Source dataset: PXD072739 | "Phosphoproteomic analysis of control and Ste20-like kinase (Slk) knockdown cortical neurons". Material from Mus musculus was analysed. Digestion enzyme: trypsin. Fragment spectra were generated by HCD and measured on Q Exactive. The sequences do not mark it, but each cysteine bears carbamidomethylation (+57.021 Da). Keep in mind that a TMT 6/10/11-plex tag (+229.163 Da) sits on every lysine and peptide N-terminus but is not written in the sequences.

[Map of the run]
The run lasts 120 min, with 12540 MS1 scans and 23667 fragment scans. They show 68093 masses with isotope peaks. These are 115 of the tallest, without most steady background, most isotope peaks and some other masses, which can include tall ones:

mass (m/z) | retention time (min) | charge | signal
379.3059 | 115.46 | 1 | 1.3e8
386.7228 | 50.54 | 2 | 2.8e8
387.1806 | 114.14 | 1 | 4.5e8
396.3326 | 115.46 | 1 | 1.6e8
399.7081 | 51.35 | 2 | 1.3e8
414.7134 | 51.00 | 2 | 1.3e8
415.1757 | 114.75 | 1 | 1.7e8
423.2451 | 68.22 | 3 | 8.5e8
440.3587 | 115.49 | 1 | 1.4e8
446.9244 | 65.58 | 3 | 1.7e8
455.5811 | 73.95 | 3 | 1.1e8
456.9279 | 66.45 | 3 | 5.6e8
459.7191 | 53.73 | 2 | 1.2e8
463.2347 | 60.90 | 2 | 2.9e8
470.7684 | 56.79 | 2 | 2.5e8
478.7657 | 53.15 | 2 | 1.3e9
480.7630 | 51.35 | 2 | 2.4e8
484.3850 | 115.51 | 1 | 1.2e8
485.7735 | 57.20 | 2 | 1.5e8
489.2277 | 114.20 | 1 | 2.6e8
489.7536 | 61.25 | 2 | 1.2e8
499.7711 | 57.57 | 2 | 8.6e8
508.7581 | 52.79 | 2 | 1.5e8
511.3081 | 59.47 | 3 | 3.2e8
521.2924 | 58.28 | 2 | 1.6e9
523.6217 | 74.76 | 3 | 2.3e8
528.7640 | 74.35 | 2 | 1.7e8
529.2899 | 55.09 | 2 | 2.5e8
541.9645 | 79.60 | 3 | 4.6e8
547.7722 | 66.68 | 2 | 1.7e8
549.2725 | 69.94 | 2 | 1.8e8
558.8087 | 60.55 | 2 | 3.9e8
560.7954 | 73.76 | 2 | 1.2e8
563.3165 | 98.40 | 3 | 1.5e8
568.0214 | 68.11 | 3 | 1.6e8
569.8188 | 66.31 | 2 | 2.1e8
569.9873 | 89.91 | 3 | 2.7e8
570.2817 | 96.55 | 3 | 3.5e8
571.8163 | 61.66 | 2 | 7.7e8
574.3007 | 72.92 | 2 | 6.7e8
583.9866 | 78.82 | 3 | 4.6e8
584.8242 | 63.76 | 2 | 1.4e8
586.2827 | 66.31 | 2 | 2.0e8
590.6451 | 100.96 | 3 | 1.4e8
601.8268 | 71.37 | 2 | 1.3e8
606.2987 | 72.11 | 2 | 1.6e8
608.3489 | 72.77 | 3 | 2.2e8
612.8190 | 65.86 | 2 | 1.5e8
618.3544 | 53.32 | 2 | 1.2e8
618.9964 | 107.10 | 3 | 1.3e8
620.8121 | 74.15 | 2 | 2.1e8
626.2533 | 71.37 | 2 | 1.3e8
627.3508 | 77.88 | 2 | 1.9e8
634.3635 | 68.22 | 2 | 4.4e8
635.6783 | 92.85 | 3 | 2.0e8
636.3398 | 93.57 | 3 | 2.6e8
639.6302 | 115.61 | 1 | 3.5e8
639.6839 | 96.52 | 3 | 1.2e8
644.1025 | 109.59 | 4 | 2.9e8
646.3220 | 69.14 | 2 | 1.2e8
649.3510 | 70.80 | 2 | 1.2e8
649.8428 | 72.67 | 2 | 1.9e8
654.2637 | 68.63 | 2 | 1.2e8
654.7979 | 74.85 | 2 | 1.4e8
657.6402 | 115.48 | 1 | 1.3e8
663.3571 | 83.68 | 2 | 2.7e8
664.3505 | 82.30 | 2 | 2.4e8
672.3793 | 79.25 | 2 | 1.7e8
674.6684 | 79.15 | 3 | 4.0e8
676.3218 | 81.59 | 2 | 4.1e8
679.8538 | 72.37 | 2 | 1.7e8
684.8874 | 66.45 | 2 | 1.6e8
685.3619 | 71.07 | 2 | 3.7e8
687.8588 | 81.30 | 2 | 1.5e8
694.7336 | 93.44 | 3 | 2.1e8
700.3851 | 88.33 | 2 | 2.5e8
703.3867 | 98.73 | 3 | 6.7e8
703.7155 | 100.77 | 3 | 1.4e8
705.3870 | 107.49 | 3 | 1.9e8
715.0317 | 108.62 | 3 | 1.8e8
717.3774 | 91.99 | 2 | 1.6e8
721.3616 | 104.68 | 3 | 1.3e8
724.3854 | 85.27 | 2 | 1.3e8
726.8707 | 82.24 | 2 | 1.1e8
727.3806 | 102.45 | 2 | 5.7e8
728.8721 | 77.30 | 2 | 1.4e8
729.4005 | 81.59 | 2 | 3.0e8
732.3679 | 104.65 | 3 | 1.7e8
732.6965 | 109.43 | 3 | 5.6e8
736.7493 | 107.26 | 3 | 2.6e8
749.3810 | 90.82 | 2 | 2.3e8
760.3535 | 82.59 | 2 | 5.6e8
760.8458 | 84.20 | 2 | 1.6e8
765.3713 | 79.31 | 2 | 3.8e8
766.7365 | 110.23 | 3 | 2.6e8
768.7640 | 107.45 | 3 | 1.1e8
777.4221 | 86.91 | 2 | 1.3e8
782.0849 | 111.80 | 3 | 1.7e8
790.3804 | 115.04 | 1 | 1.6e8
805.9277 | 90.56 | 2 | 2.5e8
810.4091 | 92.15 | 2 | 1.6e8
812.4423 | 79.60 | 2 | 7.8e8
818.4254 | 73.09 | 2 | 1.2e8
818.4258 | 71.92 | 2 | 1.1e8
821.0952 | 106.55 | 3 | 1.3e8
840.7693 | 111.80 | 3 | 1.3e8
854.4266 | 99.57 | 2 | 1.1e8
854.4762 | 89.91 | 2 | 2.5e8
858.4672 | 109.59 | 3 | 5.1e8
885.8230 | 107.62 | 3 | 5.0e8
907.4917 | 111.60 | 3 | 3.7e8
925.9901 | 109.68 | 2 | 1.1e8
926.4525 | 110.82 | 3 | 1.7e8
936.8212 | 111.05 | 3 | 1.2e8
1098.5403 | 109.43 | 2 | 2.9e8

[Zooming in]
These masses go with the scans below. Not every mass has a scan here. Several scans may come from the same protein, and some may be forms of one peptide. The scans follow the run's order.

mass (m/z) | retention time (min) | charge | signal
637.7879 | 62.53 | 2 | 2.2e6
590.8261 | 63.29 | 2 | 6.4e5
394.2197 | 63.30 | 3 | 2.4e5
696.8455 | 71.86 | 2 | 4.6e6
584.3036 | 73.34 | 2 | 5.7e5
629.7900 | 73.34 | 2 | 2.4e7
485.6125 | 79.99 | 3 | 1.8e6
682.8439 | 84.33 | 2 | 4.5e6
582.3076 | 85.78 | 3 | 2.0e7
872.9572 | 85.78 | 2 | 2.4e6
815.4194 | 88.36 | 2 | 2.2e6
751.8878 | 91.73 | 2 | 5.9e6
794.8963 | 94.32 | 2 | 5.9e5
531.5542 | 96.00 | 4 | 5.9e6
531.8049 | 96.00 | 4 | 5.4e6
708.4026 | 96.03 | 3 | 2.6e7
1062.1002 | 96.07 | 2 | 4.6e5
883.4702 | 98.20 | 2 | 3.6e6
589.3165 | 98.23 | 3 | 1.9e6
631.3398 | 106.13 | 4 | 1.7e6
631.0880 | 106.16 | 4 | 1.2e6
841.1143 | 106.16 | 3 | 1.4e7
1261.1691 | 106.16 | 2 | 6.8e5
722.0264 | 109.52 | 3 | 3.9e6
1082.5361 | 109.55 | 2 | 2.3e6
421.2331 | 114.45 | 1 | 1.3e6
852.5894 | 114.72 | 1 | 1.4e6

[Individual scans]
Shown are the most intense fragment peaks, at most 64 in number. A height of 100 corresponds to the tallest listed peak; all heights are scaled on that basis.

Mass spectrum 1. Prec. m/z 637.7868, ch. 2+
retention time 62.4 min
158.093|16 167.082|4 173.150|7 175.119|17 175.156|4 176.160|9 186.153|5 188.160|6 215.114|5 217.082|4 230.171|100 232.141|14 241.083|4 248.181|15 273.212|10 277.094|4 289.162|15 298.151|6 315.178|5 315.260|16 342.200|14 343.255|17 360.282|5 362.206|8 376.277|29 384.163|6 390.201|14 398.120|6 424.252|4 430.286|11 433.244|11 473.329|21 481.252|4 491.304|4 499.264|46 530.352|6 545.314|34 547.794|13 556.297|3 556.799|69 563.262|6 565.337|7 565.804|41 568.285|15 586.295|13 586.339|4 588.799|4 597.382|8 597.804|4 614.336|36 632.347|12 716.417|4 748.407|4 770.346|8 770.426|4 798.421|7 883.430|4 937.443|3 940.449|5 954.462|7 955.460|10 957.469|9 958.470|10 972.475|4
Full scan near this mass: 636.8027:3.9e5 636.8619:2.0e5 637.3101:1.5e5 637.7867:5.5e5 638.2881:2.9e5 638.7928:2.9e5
Labelled peaks:
158.093  y1-NH3
175.119  y1
215.114  y2-NH3
230.171  whole tag
232.141  y2
315.178  y3-CH4SO
315.260  a1
343.255  b1
430.286  b2
499.264  y5-CH4SO
545.314  b3
563.262  y5
588.799  p-H3PO4++
614.336  b4-H3PO4
798.421  b6-H3PO4
Peptide: LSDS(+79.97)PSM(+15.99)GR, 90%; LSDSPS(+79.97)M(+15.99)GR, 5%

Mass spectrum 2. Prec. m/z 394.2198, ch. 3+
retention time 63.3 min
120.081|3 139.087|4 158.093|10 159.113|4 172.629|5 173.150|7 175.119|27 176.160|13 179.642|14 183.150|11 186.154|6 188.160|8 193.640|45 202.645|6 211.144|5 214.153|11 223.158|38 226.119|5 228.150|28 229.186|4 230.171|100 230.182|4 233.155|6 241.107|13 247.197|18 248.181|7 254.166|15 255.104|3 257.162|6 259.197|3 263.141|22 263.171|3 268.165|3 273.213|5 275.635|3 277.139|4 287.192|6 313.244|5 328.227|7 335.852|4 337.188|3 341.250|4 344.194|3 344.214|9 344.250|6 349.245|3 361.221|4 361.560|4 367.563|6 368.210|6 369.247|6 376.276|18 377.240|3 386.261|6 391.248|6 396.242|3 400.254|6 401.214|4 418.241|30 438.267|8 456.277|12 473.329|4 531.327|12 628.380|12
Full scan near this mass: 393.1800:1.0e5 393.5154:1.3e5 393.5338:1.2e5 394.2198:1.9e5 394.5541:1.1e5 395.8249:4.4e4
Labelled peaks:
158.093  y1-NH3
175.119  y1
193.640  b1++
228.150  b2-H3PO4++
230.171  whole tag
257.162  y2-NH3
268.165  internal PLG
277.139  b2++
344.194  y3-NH3
361.221  y3
361.560  p-H3PO4+++
401.214  y4-NH3
418.241  y4
531.327  y5
628.380  y6
Peptide: RS(+79.97)PLGSVR, 90%

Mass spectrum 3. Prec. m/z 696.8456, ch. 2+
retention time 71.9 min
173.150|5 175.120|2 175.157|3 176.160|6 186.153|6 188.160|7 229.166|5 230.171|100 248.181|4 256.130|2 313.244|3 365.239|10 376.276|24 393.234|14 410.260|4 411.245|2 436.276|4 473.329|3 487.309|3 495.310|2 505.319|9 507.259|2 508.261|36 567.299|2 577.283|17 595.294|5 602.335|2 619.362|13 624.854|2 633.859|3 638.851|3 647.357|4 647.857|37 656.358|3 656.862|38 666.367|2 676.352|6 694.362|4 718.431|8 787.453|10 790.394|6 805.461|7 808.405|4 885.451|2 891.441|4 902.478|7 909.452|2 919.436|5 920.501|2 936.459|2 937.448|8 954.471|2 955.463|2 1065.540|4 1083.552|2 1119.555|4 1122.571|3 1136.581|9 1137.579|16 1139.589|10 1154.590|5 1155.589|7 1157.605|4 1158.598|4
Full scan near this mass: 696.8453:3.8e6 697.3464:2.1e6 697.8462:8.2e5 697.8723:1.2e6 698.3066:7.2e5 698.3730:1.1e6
Labelled peaks:
230.171  whole tag
365.239  a1
376.276  y1
393.234  b1
487.309  y2-H2O
505.319  y2
508.261  b2
577.283  b3-H3PO4
602.335  y3-NH3
619.362  y3
647.857  p-H3PO4++
676.352  b4-H3PO4
718.431  y4
787.453  y5-H3PO4
790.394  b5-H3PO4
902.478  y6-H3PO4
919.436  b6-H3PO4
Peptide: YDS(+79.97)VNEK, 99%

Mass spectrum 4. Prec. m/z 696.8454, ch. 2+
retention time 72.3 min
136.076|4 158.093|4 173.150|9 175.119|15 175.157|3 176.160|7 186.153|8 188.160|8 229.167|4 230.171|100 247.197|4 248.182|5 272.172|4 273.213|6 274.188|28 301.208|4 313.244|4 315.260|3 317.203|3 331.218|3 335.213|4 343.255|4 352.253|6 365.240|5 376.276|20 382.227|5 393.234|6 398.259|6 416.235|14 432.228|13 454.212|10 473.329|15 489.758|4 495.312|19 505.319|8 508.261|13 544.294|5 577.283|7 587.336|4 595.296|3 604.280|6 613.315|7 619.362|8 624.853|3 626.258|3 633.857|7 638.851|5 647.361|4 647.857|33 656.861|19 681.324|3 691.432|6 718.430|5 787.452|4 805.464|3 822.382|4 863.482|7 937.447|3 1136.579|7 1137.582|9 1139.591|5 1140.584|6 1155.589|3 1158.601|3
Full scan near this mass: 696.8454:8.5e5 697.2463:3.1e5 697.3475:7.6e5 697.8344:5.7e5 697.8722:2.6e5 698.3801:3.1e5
The same precursor as scan 3 and at about the same time. The peaks in common include that scan's b1, b2, y1, y2, y3 and y4.
Labelled peaks:
136.076  imm(Y)
230.171  whole tag
365.240  a1
376.276  y1
393.234  b1
505.319  y2
508.261  b2
577.283  b3-H3PO4
619.362  y3
647.857  p-H3PO4++
718.430  y4
787.452  y5-H3PO4
Peptide: YDS(+79.97)VNEK, 99%

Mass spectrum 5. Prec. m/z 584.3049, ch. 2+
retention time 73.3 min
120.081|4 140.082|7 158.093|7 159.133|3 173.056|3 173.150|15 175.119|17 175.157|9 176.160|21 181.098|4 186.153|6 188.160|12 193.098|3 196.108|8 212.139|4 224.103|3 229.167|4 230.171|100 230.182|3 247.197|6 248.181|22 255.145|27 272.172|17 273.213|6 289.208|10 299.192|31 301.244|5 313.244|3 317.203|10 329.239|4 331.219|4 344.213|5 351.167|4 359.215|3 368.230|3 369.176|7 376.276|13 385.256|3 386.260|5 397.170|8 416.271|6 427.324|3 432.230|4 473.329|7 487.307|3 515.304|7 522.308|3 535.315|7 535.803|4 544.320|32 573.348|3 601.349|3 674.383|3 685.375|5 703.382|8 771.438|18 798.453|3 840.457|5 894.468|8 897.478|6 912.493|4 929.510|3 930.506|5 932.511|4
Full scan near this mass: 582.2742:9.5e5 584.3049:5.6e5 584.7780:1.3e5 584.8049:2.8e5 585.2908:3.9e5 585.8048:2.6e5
Labelled peaks:
158.093  y1-NH3
175.119  y1
230.171  whole tag
255.145  y2-NH3
272.172  y2
368.230  y3-NH3
369.176  a1
385.256  y3
397.170  b1
535.315  p-H3PO4++
674.383  y6
685.375  b5-H3PO4
771.438  y7
798.453  b6-H3PO4
Peptide: S(+79.97)PTSTLPR, 99%

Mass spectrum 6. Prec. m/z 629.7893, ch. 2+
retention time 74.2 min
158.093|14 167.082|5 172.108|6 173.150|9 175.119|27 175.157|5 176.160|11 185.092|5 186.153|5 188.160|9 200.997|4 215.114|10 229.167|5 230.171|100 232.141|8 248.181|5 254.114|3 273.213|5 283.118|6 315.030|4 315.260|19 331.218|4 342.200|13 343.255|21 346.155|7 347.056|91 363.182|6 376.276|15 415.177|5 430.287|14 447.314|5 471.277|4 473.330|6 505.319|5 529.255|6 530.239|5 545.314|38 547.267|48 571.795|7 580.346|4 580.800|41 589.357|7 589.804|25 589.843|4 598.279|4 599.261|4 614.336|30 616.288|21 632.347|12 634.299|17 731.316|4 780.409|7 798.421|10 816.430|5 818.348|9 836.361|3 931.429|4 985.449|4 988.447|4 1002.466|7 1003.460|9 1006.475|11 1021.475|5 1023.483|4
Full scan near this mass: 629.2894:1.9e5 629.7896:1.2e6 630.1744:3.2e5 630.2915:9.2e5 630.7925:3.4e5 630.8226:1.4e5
Relative to scan 1, the neutral mass is about 15.99 Da lighter. Shared peaks include scan 1's b1, b2, b3, y1 and y2. Moved by the same mass: scan 1's y5 to 547.267.
Labelled peaks:
158.093  y1-NH3
167.082  internal PS-H2O
175.119  y1
185.092  internal PS
215.114  y2-NH3
230.171  whole tag
232.141  y2
315.260  a1
343.255  b1
346.155  y3-NH3
363.182  y3
430.287  b2
529.255  y5-H2O
530.239  y5-NH3
545.314  b3
547.267  y5
580.800  p-H3PO4++
614.336  b4-H3PO4
616.288  y6-H3PO4
731.316  y7-H3PO4
798.421  b6-H3PO4
818.348  y8-H3PO4
Peptide: LSDS(+79.97)PSMGR, 95%

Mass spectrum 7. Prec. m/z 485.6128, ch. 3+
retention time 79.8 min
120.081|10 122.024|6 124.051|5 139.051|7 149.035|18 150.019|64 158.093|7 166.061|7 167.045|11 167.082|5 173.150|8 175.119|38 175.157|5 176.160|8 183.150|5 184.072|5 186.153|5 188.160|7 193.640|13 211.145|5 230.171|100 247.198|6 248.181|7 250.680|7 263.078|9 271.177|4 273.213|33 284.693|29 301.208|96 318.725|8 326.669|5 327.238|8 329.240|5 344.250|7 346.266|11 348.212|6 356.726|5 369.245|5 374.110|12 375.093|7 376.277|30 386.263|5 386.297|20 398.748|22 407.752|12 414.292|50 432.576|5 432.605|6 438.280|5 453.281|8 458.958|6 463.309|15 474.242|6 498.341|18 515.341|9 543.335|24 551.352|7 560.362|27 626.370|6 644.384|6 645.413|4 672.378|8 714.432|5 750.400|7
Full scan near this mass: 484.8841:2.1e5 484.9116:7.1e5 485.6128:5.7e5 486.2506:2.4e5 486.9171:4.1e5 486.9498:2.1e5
Labelled peaks:
120.081  imm(F)
158.093  y1-NH3
175.119  y1
193.640  b1++
230.171  whole tag
271.177  y2-NH3
356.726  b4-H3PO4++
498.341  y4
645.413  y5
714.432  y6-H3PO4
Peptide: RRTS(+79.97)FPLIR, 70%; RRT(+79.97)SFPLIR, 20%

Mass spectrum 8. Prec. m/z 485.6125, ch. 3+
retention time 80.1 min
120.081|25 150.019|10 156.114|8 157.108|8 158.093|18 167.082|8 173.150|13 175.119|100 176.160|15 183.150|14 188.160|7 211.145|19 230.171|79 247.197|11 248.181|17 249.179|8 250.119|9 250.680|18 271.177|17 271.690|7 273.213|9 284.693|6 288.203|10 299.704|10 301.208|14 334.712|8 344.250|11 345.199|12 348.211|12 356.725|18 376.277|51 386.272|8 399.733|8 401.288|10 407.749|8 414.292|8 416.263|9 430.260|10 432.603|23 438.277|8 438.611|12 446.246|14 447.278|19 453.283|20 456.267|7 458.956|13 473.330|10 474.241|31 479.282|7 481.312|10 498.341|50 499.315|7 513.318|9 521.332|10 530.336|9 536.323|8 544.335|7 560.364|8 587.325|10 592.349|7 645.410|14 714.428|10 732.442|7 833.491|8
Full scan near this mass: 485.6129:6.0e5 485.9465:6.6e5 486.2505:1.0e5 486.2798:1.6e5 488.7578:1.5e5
Labelled peaks:
120.081  imm(F)
157.108  y1-H2O
158.093  y1-NH3
175.119  y1
230.171  whole tag
271.177  y2-NH3
271.690  b2++
288.203  y2
356.725  b4-H3PO4++
386.272  b1
401.288  y3
430.260  b5-H3PO4++
481.312  y4-NH3
498.341  y4
645.410  y5
714.428  y6-H3PO4
Peptide: RRTS(+79.97)FPLIR, 60%; RRT(+79.97)SFPLIR, 40%

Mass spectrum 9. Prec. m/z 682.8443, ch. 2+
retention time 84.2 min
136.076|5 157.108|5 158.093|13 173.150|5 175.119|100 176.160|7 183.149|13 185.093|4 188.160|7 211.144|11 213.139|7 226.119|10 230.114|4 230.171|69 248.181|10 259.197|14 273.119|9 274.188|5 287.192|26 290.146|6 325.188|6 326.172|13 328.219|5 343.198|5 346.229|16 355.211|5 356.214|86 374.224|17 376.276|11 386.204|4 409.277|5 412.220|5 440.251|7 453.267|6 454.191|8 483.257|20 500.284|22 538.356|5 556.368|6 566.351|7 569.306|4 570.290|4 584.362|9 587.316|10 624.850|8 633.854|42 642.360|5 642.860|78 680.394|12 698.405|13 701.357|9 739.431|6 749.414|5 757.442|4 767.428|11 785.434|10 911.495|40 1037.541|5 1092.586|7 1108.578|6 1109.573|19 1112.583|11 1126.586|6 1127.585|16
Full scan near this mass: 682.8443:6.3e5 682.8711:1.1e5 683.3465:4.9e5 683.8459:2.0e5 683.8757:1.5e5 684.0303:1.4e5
Labelled peaks:
157.108  y1-H2O
158.093  y1-NH3
175.119  y1
183.149  internal PL-CO
185.093  internal SP
211.144  internal PL
230.171  whole tag
259.197  a1
273.119  y2-NH3
287.192  b1
290.146  y2
325.188  internal PLN
326.172  internal PLD
356.214  b2-H3PO4
386.204  y3-NH3
412.220  internal PLNS
453.267  b3-H3PO4
454.191  b2
483.257  y4-NH3
500.284  y4
566.351  b4-H3PO4
569.306  y5-H2O
570.290  y5-NH3
587.316  y5
633.854  p-H3PO4++
680.394  b5-H3PO4
701.357  y6
767.428  b6-H3PO4
911.495  y8
1092.586  b9-H3PO4
Peptide: GS(+79.97)PLNSPLDR, 99%

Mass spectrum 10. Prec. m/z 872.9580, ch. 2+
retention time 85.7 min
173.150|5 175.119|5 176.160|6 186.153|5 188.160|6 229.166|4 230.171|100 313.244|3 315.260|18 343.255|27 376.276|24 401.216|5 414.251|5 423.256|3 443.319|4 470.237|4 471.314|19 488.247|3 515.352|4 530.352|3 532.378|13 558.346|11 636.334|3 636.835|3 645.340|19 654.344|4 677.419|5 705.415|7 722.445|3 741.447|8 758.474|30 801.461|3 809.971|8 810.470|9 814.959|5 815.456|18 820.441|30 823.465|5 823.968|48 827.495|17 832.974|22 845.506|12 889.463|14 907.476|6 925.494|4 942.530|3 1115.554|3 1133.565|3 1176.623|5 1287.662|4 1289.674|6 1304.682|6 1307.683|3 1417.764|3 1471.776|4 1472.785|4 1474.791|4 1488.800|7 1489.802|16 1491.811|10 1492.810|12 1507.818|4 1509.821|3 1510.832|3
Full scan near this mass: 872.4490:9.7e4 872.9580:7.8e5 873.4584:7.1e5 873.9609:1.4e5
Labelled peaks:
230.171  whole tag
315.260  a1
343.255  b1
376.276  y1
414.251  y5-H3PO4++
443.319  a2
471.314  b2
515.352  y2-NH3
530.352  a3
532.378  y2
558.346  b3
636.334  b9-H3PO4++
636.835  b9-H3PO4++ 13C
677.419  a4
705.415  b4
741.447  y4-NH3
758.474  y4
820.441  b5
823.968  p-H3PO4++
827.495  y5-H3PO4
889.463  b6-H3PO4
942.530  y6-H3PO4
1115.554  b8-H3PO4
1176.623  y8-H3PO4
1304.682  y9-H3PO4
Peptide: LQSFDS(+79.97)PERK, 99%

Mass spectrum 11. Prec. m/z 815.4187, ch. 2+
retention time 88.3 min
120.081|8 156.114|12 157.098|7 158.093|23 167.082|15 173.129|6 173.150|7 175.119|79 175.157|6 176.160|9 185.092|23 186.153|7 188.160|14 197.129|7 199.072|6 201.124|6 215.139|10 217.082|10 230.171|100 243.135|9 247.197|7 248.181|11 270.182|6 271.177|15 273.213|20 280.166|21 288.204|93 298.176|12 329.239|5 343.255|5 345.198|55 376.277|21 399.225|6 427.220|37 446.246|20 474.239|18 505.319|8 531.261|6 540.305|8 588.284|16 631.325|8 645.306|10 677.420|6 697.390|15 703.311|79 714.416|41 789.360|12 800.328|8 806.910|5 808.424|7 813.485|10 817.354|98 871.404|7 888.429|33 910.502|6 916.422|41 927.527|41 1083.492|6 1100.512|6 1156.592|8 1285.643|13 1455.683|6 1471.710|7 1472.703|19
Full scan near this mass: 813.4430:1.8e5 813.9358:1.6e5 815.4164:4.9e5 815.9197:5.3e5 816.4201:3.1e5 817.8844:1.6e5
Labelled peaks:
157.098  internal PS-CO
158.093  y1-NH3
167.082  internal PS-H2O
173.129  internal SI-CO
175.119  y1
185.092  internal PS
197.129  internal VP
201.124  internal SI
215.139  internal IE-CO
230.171  whole tag
243.135  internal IE
271.177  y2-NH3
280.166  internal PSI-H2O
288.204  y2
298.176  internal PSI
345.198  b1
427.220  internal PSIE
446.246  a2
474.239  b2
540.305  internal PSIEI
588.284  b3
697.390  y6-NH3
703.311  b4
714.416  y6
789.360  a5
800.328  b5-NH3
806.910  p-NH3++
813.485  y7
817.354  b5
888.429  a6
910.502  y8-NH3
916.422  b6
927.527  y8
1100.512  b8
1156.592  y10
1285.643  y11
Peptide: DENDNVPSIEIR, 99%

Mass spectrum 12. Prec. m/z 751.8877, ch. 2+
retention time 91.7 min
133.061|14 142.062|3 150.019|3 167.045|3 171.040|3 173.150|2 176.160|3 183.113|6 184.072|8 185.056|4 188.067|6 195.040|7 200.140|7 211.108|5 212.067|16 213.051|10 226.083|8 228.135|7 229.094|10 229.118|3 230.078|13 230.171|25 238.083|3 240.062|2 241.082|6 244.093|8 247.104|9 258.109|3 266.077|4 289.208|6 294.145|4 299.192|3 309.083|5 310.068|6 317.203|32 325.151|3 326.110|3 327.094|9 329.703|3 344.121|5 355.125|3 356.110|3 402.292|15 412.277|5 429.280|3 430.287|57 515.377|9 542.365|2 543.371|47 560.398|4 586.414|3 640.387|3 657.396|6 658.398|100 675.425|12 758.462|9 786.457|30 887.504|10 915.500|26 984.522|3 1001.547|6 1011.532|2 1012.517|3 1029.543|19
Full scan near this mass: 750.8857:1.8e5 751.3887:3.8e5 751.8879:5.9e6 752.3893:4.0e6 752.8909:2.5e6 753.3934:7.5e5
Labelled peaks:
133.061  y1
200.140  internal NL-CO
228.135  internal NL
229.094  y2-H2O
229.118  internal LD
230.078  y2-NH3
230.171  whole tag
244.093  internal DQ
247.104  y2
258.109  internal QE
289.208  a1
317.203  b1
344.121  y3-NH3
402.292  a2
412.277  b2-H2O
430.287  b2
515.377  a3
543.371  b3
640.387  b4-H2O
658.398  b4
758.462  a5
786.457  b5
887.504  a6
915.500  b6
1001.547  a7
1011.532  b7-H2O
1012.517  b7-NH3
1029.543  b7
Peptide: SLLDQENLNNN, 99%

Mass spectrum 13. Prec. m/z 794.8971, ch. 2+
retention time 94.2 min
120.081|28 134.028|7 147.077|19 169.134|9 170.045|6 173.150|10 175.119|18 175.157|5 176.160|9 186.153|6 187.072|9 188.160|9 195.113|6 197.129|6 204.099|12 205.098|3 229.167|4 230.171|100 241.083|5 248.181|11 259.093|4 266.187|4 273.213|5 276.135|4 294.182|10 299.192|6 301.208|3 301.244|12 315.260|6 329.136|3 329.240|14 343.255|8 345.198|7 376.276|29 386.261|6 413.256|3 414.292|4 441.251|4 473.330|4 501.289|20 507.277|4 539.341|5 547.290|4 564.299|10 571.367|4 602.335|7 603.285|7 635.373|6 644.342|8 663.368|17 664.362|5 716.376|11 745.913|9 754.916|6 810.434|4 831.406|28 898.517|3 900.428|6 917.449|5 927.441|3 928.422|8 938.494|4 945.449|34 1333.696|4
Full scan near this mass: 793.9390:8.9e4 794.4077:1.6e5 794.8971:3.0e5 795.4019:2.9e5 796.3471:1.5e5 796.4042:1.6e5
Labelled peaks:
120.081  imm(F)
147.077  y1
187.072  y2-NH3
204.099  y2
230.171  whole tag
294.182  internal PPV
301.244  a1
329.240  b1
386.261  b2
441.251  internal PPVF
501.289  b3
547.290  y5
602.335  b4
644.342  y6
716.376  b5
831.406  b6
917.449  a7
927.441  b7-H2O
928.422  b7-NH3
945.449  b7
Peptide: VGDTNDNPPVFGQ, 99%

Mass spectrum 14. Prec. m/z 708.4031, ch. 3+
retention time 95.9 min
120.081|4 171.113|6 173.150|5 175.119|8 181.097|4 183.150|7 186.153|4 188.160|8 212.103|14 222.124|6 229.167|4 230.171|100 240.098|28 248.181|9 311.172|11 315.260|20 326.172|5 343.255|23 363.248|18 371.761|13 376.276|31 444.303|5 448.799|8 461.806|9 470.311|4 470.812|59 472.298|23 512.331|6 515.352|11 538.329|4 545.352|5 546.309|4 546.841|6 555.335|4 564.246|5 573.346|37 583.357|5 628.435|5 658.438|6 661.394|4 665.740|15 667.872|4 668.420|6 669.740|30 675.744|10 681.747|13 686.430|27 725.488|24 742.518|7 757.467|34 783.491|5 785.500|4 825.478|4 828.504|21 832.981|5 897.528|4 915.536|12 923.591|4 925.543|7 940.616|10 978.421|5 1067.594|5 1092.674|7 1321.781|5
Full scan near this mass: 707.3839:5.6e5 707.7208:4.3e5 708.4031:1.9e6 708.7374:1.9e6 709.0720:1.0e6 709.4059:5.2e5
Labelled peaks:
230.171  whole tag
315.260  a1
343.255  b1
363.248  y4-NH3++
371.761  y4++
376.276  y1
444.303  a2
461.806  y6-H2O++
470.812  y6++
472.298  b2
512.331  y7-H3PO4++
515.352  y2-NH3
545.352  a3
555.335  b3-H2O
573.346  b3
628.435  y3-NH3
658.438  a4
668.420  b4-H2O
675.744  p-H3PO4+++
686.430  b4
725.488  y4-NH3
742.518  y4
757.467  b5
825.478  b14-H3PO4++
828.504  b6
897.528  b7-H2O
915.536  b7
923.591  y6-NH3
940.616  y6
Peptide: IETIAASST(+79.97)PTPIRK, 95%

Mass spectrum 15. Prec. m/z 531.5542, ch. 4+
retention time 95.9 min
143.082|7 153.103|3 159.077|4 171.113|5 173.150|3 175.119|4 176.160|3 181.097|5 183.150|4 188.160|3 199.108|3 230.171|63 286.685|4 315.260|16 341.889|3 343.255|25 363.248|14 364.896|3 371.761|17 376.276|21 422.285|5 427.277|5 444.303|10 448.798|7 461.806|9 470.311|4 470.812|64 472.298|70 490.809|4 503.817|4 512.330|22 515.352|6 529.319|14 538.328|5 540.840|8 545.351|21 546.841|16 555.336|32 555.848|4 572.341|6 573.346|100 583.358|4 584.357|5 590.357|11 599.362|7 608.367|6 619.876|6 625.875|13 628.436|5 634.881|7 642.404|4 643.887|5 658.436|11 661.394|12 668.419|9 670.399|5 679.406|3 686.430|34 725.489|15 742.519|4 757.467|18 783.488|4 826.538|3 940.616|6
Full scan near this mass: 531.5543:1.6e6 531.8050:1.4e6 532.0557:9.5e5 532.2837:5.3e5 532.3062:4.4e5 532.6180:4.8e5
Same neutral mass as scan 14, in a different charge state and at about the same time. Shared peaks include that scan's b3, b4, b5, y1, y4, y4++, y6 and y6++.
Labelled peaks:
143.082  internal AA
159.077  internal AS
171.113  internal PT-CO
181.097  internal PT-H2O
199.108  internal PT
230.171  whole tag
315.260  a1
343.255  b1
363.248  y4-NH3++
371.761  y4++
376.276  y1
422.285  y5++
444.303  a2
461.806  y6-H2O++
470.812  y6++
472.298  b2
512.330  y7-H3PO4++
515.352  y2-NH3
545.351  a3
555.336  b3-H2O
555.848  y8-H3PO4++
573.346  b3
599.362  y9-H3PO4++
628.436  y3-NH3
634.881  y10-H3PO4++
658.436  a4
668.419  b4-H2O
670.399  y11-H3PO4++
686.430  b4
725.489  y4-NH3
742.519  y4
757.467  b5
826.538  y5-NH3
940.616  y6
Peptide: IETIAASST(+79.97)PTPIRK, 95%

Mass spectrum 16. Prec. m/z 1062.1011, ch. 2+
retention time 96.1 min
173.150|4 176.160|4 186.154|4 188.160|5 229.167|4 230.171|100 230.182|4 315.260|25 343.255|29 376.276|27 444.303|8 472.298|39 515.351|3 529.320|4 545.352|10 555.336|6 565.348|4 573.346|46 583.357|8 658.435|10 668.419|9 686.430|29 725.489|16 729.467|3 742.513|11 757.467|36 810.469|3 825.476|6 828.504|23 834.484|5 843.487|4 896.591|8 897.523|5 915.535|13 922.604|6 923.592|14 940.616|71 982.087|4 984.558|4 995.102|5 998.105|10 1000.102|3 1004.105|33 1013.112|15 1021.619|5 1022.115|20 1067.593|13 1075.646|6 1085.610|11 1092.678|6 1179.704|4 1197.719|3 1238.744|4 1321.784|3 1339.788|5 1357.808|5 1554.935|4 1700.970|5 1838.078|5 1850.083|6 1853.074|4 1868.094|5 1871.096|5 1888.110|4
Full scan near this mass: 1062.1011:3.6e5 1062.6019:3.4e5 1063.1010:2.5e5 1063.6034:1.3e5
The same neutral mass as scan 15, in a different charge state and at about the same time. Shared peaks include that scan's b1, b2, b3, b4, b5, y1, y4 and y6.
Labelled peaks:
230.171  whole tag
315.260  a1
343.255  b1
376.276  y1
444.303  a2
472.298  b2
515.351  y2-NH3
545.352  a3
555.336  b3-H2O
565.348  internal PTPIR
573.346  b3
658.435  a4
668.419  b4-H2O
686.430  b4
725.489  y4-NH3
729.467  a5
742.513  y4
757.467  b5
825.476  b14-H3PO4++
828.504  b6
897.523  b7-H2O
915.535  b7
922.604  y6-H2O
923.592  y6-NH3
940.616  y6
984.558  b8-H2O
1013.112  p-H3PO4++
1085.610  b9-H3PO4
1197.719  y9-H3PO4
1339.788  y11-H3PO4
Peptide: IETIAASST(+79.97)PTPIRK, 85%; IETIAASS(+79.97)TPTPIRK, 15%

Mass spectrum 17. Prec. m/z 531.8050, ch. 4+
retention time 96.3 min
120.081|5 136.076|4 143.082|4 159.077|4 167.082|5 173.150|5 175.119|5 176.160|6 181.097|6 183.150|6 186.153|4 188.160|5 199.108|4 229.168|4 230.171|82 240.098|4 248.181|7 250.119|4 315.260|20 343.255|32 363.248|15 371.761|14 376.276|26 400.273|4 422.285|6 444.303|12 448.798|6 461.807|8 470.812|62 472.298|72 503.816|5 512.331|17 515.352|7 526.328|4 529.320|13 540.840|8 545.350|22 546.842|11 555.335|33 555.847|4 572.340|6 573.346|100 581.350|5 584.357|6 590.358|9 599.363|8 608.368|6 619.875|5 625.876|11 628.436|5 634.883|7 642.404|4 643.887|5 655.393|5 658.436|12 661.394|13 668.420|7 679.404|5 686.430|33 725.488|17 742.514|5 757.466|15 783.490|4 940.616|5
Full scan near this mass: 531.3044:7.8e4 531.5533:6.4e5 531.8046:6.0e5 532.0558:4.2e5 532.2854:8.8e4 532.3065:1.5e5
Labelled peaks:
143.082  internal AA
159.077  internal AS
181.097  internal PT-H2O
199.108  internal PT
230.171  whole tag
315.260  a1
343.255  b1
363.248  y4-NH3++
371.761  y4++
376.276  y1
422.285  y5++
444.303  a2
461.807  y6-H2O++
470.812  y6++
472.298  b2
512.331  y7-H3PO4++
515.352  y2-NH3
545.350  a3
555.335  b3-H2O
555.847  y8-H3PO4++
573.346  b3
599.363  y9-H3PO4++
628.436  y3-NH3
634.883  y10-H3PO4++
658.436  a4
668.420  b4-H2O
686.430  b4
725.488  y4-NH3
742.514  y4
757.466  b5
940.616  y6
Peptide: IETIAASST(+79.97)PTPIRK selected as M+1, 95%

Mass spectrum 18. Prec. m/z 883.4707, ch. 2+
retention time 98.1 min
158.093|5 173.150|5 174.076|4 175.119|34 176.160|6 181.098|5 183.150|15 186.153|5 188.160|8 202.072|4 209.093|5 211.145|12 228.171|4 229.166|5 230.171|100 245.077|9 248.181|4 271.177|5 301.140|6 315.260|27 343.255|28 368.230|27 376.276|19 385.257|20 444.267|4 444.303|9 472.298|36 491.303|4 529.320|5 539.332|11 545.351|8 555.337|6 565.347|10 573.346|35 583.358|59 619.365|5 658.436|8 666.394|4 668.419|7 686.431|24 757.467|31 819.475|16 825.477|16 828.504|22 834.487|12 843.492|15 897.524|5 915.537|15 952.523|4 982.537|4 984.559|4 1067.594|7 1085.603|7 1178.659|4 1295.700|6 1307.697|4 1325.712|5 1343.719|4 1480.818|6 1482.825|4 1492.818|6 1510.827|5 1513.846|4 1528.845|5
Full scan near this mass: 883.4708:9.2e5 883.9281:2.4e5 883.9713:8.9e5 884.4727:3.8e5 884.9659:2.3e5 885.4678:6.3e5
Against scan 14, the neutral mass is about 357.26 Da lighter. The peaks in common include scan 14's b1, b2, b3, b4, b5, b6 and b7. Moved by the same mass: that scan's y4 to 385.257 (y3 here), y6 to 583.358 (y5 here).
Labelled peaks:
158.093  y1-NH3
175.119  y1
183.150  internal PI-CO
211.145  internal PI
230.171  whole tag
271.177  y2-NH3
315.260  a1
343.255  b1
368.230  y3-NH3
385.257  y3
444.303  a2
472.298  b2
545.351  a3
555.337  b3-H2O
565.347  y5-H2O
573.346  b3
583.358  y5
658.436  a4
666.394  y6-H3PO4
668.419  b4-H2O
686.431  b4
757.467  b5
828.504  b6
834.487  p-H3PO4++
897.524  b7-H2O
915.537  b7
982.537  y10-H3PO4
984.559  b8-H2O
1085.603  b9-H3PO4
1325.712  y13-H3PO4
Peptide: IETIAASST(+79.97)PTPIR, 95%

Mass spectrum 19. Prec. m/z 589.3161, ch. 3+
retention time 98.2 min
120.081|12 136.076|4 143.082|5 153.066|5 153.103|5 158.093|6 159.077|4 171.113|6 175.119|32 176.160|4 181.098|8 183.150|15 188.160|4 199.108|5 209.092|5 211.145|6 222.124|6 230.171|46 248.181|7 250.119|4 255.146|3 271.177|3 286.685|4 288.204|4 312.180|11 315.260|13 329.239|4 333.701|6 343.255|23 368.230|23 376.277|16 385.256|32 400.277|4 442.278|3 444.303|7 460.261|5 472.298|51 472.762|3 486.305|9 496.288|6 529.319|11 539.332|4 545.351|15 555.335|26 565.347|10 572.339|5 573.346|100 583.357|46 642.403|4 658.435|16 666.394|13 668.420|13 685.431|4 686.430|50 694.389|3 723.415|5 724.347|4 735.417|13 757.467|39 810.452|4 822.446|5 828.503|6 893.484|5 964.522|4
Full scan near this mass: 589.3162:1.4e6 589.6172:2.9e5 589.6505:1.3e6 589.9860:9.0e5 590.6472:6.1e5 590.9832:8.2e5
The same neutral mass as scan 18, at another charge and at about the same time. The peaks in common include scan 18's b2, b3, b4, b5, b6, y1, y3 and y5.
Labelled peaks:
143.082  internal AA
158.093  y1-NH3
159.077  internal AS
171.113  internal PT-CO
175.119  y1
181.098  internal PT-H2O
183.150  internal PI-CO
199.108  internal PT
211.145  internal PI
230.171  whole tag
271.177  y2-NH3
288.204  y2
315.260  a1
333.701  y6-H3PO4++
343.255  b1
368.230  y3-NH3
385.256  y3
444.303  a2
472.298  b2
486.305  y4
545.351  a3
555.335  b3-H2O
565.347  y5-H2O
573.346  b3
583.357  y5
658.435  a4
666.394  y6-H3PO4
668.420  b4-H2O
686.430  b4
757.467  b5
828.503  b6
Peptide: IETIAASST(+79.97)PTPIR, 95%

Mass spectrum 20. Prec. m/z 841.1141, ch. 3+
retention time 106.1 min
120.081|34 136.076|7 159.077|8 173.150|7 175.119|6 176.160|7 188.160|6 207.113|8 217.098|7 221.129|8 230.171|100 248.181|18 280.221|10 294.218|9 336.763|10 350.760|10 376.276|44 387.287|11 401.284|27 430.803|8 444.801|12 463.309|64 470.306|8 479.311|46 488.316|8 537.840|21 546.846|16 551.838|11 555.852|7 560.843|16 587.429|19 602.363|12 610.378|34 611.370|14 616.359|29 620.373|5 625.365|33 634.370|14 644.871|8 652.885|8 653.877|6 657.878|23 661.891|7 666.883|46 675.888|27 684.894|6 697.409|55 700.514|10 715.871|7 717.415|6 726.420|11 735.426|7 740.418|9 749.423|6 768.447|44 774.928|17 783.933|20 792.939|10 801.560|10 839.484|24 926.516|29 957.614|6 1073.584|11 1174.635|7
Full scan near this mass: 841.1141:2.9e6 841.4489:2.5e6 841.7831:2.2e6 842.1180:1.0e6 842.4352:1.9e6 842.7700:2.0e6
Labelled peaks:
120.081  imm(F)
136.076  imm(Y)
159.077  internal SA
230.171  whole tag
294.218  b1++
350.760  b2++
376.276  y1
401.284  b3++
444.801  b4++
463.309  y2
479.311  b5-H3PO4++
560.843  b6-H3PO4++
587.429  b1
610.378  y3
625.365  b7-H3PO4++
675.888  b8-H3PO4++
697.409  y4
700.514  b2
715.871  b8-H2O++
749.423  b9-H3PO4++
768.447  y5
792.939  b10-H3PO4++
801.560  b3
839.484  y6
926.516  y7
957.614  b5-H3PO4
1073.584  y8
1174.635  y9
Peptide: KLTSS(+79.97)YETFSAASFSK, 95%

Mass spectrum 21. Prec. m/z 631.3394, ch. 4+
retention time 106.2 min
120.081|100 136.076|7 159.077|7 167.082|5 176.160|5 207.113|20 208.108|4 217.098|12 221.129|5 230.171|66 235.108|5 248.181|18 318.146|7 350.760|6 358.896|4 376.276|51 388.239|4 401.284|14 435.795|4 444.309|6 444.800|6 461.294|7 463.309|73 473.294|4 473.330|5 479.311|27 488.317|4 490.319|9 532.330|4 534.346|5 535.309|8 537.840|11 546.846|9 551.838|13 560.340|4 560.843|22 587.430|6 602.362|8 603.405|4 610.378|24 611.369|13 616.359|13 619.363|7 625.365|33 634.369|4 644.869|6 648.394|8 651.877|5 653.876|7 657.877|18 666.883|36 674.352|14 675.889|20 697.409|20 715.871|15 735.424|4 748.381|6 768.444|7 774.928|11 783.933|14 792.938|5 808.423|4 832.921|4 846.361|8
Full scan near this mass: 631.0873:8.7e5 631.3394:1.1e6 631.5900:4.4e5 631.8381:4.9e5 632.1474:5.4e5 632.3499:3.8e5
Labelled peaks:
120.081  imm(F)
136.076  imm(Y)
159.077  internal SA
207.113  internal FS-CO
217.098  internal FS-H2O
230.171  whole tag
235.108  internal FS
350.760  b2++
376.276  y1
401.284  b3++
435.795  b4-H3PO4++
463.309  y2
479.311  b5-H3PO4++
560.843  b6-H3PO4++
587.430  b1
610.378  y3
625.365  b7-H3PO4++
674.352  b7++
675.889  b8-H3PO4++
697.409  y4
715.871  b8-H2O++
768.444  y5
792.938  b10-H3PO4++
832.921  b10-H2O++
Peptide: KLTS(+79.97)SYETFSAASFSK selected as M+1, 50%; KLTSS(+79.97)YETFSAASFSK selected as M+1, 45%

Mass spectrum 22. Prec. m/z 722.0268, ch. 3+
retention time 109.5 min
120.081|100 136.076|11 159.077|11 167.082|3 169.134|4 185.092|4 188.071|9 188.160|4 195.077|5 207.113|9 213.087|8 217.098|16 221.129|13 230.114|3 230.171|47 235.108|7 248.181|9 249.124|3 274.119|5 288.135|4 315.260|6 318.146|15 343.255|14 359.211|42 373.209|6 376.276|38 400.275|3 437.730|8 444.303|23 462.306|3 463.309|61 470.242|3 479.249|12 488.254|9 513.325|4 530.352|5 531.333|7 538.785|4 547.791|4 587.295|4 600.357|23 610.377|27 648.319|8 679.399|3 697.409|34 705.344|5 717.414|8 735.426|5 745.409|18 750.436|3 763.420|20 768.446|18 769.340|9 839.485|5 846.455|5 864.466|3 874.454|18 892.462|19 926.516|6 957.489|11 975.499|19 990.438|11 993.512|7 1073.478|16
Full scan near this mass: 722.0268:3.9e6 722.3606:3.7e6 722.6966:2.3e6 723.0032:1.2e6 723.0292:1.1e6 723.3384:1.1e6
Against scan 20, this peptide measures about 357.26 Da lighter. Shared peaks include scan 20's y1, y2, y3, y4, y5, y6 and y7. Shifted by that mass: scan 20's b2 to 343.255 (b1 here), b3 to 444.303 (b2 here).
Labelled peaks:
120.081  imm(F)
136.076  imm(Y)
159.077  internal SA
207.113  internal FS-CO
217.098  internal FS-H2O
221.129  internal TF-CO
230.114  internal SAA
230.171  whole tag
235.108  internal FS
249.124  internal TF
315.260  a1
343.255  b1
376.276  y1
444.303  b2
463.309  y2
513.325  b3-H2O
531.333  b3
600.357  b4-H3PO4
610.377  y3
679.399  y4-H2O
697.409  y4
750.436  y5-H2O
763.420  b5-H3PO4
768.446  y5
839.485  y6
892.462  b6-H3PO4
926.516  y7
990.438  b6
993.512  b7-H3PO4
1073.478  b7-H2O
Peptide: LTSS(+79.97)YETFSAASFSK, 95%

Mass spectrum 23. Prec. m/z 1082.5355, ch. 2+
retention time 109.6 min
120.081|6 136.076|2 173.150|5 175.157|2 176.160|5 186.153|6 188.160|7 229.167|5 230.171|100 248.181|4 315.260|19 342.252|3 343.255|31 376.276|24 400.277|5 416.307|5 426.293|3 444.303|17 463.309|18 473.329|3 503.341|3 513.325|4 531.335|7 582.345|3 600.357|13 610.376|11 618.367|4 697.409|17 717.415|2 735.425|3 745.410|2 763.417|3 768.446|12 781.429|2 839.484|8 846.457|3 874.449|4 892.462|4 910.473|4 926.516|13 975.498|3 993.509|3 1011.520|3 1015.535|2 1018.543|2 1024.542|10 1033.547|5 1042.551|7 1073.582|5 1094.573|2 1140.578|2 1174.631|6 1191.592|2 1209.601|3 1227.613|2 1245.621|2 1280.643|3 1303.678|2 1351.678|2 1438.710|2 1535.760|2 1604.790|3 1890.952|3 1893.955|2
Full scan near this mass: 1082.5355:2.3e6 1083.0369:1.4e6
The same neutral mass as scan 22, at another charge and at about the same time. Recurring here: that scan's b3, y1, y2, y3, y4, y5, y6 and y7.
Labelled peaks:
120.081  imm(F)
136.076  imm(Y)
230.171  whole tag
315.260  a1
343.255  b1
376.276  y1
416.307  a2
426.293  b2-H2O
444.303  b2
463.309  y2
503.341  a3
513.325  b3-H2O
531.335  b3
600.357  b4-H3PO4
610.376  y3
697.409  y4
763.417  b5-H3PO4
768.446  y5
839.484  y6
892.462  b6-H3PO4
926.516  y7
993.509  b7-H3PO4
1033.547  p-H3PO4++
1073.582  y8
1140.578  b8-H3PO4
1174.631  y9
1227.613  b9-H3PO4
1303.678  y10
1535.760  y12-H3PO4
Peptide: LTSS(+79.97)YETFSAASFSK, 60%; LTSSYET(+79.97)FSAASFSK, 40%

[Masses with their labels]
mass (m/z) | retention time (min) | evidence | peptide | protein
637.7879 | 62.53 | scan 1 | LSDS(+79.97)PSM(+15.99)GR (site uncertain) | Pcdh7
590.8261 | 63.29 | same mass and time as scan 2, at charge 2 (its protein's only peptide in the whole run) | RS(+79.97)PLGSVR | Dhx38 (rests on one peptide)
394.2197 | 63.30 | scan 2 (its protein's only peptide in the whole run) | RS(+79.97)PLGSVR | Dhx38 (rests on one peptide)
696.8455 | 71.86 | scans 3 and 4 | YDS(+79.97)VNEK | Pcdh7
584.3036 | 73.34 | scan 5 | S(+79.97)PTSTLPR | Ssh1
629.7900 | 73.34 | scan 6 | LSDS(+79.97)PSMGR | Pcdh7
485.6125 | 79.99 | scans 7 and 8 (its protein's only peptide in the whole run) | RRTS(+79.97)FPLIR (site uncertain) | Suco (rests on one peptide)
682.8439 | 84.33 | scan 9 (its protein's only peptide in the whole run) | GS(+79.97)PLNSPLDR | Elfn2 (rests on one peptide)
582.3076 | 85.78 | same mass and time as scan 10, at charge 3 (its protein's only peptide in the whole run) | LQSFDS(+79.97)PERK | Rbm6 (rests on one peptide)
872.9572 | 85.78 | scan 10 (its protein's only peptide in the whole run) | LQSFDS(+79.97)PERK | Rbm6 (rests on one peptide)
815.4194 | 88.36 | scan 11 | DENDNVPSIEIR | Pcdh7
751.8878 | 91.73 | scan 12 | SLLDQENLNNN | Ssh1
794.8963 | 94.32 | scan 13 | VGDTNDNPPVFGQ | Pcdh7
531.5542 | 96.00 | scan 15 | IETIAASST(+79.97)PTPIRK | Agap3
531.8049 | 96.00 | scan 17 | IETIAASST(+79.97)PTPIRK selected as M+1 | Agap3
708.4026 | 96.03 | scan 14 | IETIAASST(+79.97)PTPIRK | Agap3
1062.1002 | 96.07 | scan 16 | IETIAASST(+79.97)PTPIRK (site uncertain) | Agap3
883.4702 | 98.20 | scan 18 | IETIAASST(+79.97)PTPIR | Agap3
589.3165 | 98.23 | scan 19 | IETIAASST(+79.97)PTPIR | Agap3
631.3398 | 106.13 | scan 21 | KLTS(+79.97)SYETFSAASFSK selected as M+1 (site uncertain) | Pcdh7
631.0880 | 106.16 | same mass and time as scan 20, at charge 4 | KLTSS(+79.97)YETFSAASFSK | Pcdh7
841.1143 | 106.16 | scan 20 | KLTSS(+79.97)YETFSAASFSK | Pcdh7
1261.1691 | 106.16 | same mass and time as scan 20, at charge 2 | KLTSS(+79.97)YETFSAASFSK | Pcdh7
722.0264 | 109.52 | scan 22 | LTSS(+79.97)YETFSAASFSK | Pcdh7
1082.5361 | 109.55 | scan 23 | LTSS(+79.97)YETFSAASFSK (site uncertain) | Pcdh7
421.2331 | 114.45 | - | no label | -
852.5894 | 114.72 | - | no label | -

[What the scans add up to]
- Scans 1, 3, 4, 6, 11, 13, 20, 21, 22 and 23: 6 peptides of Protocadherin 7 (Pcdh7, A0A0A6YY83). These scans cover residues 407-418, 525-537, 964-979 and 1208-1223 of its 1255 residues.
- Scans 5 and 12: 2 peptides of Protein phosphatase Slingshot homolog 1 (Ssh1, Q76I79). These scans cover residues 613-623 and 889-896 of its 1042 residues.
- Scans 14, 15, 16, 17, 18 and 19: 2 peptides of Arf-GAP with GTPase, ANK repeat and PH domain-containing protein 3 (Agap3, Q8VHH5). These scans cover residues 351-365 of its 910 residues.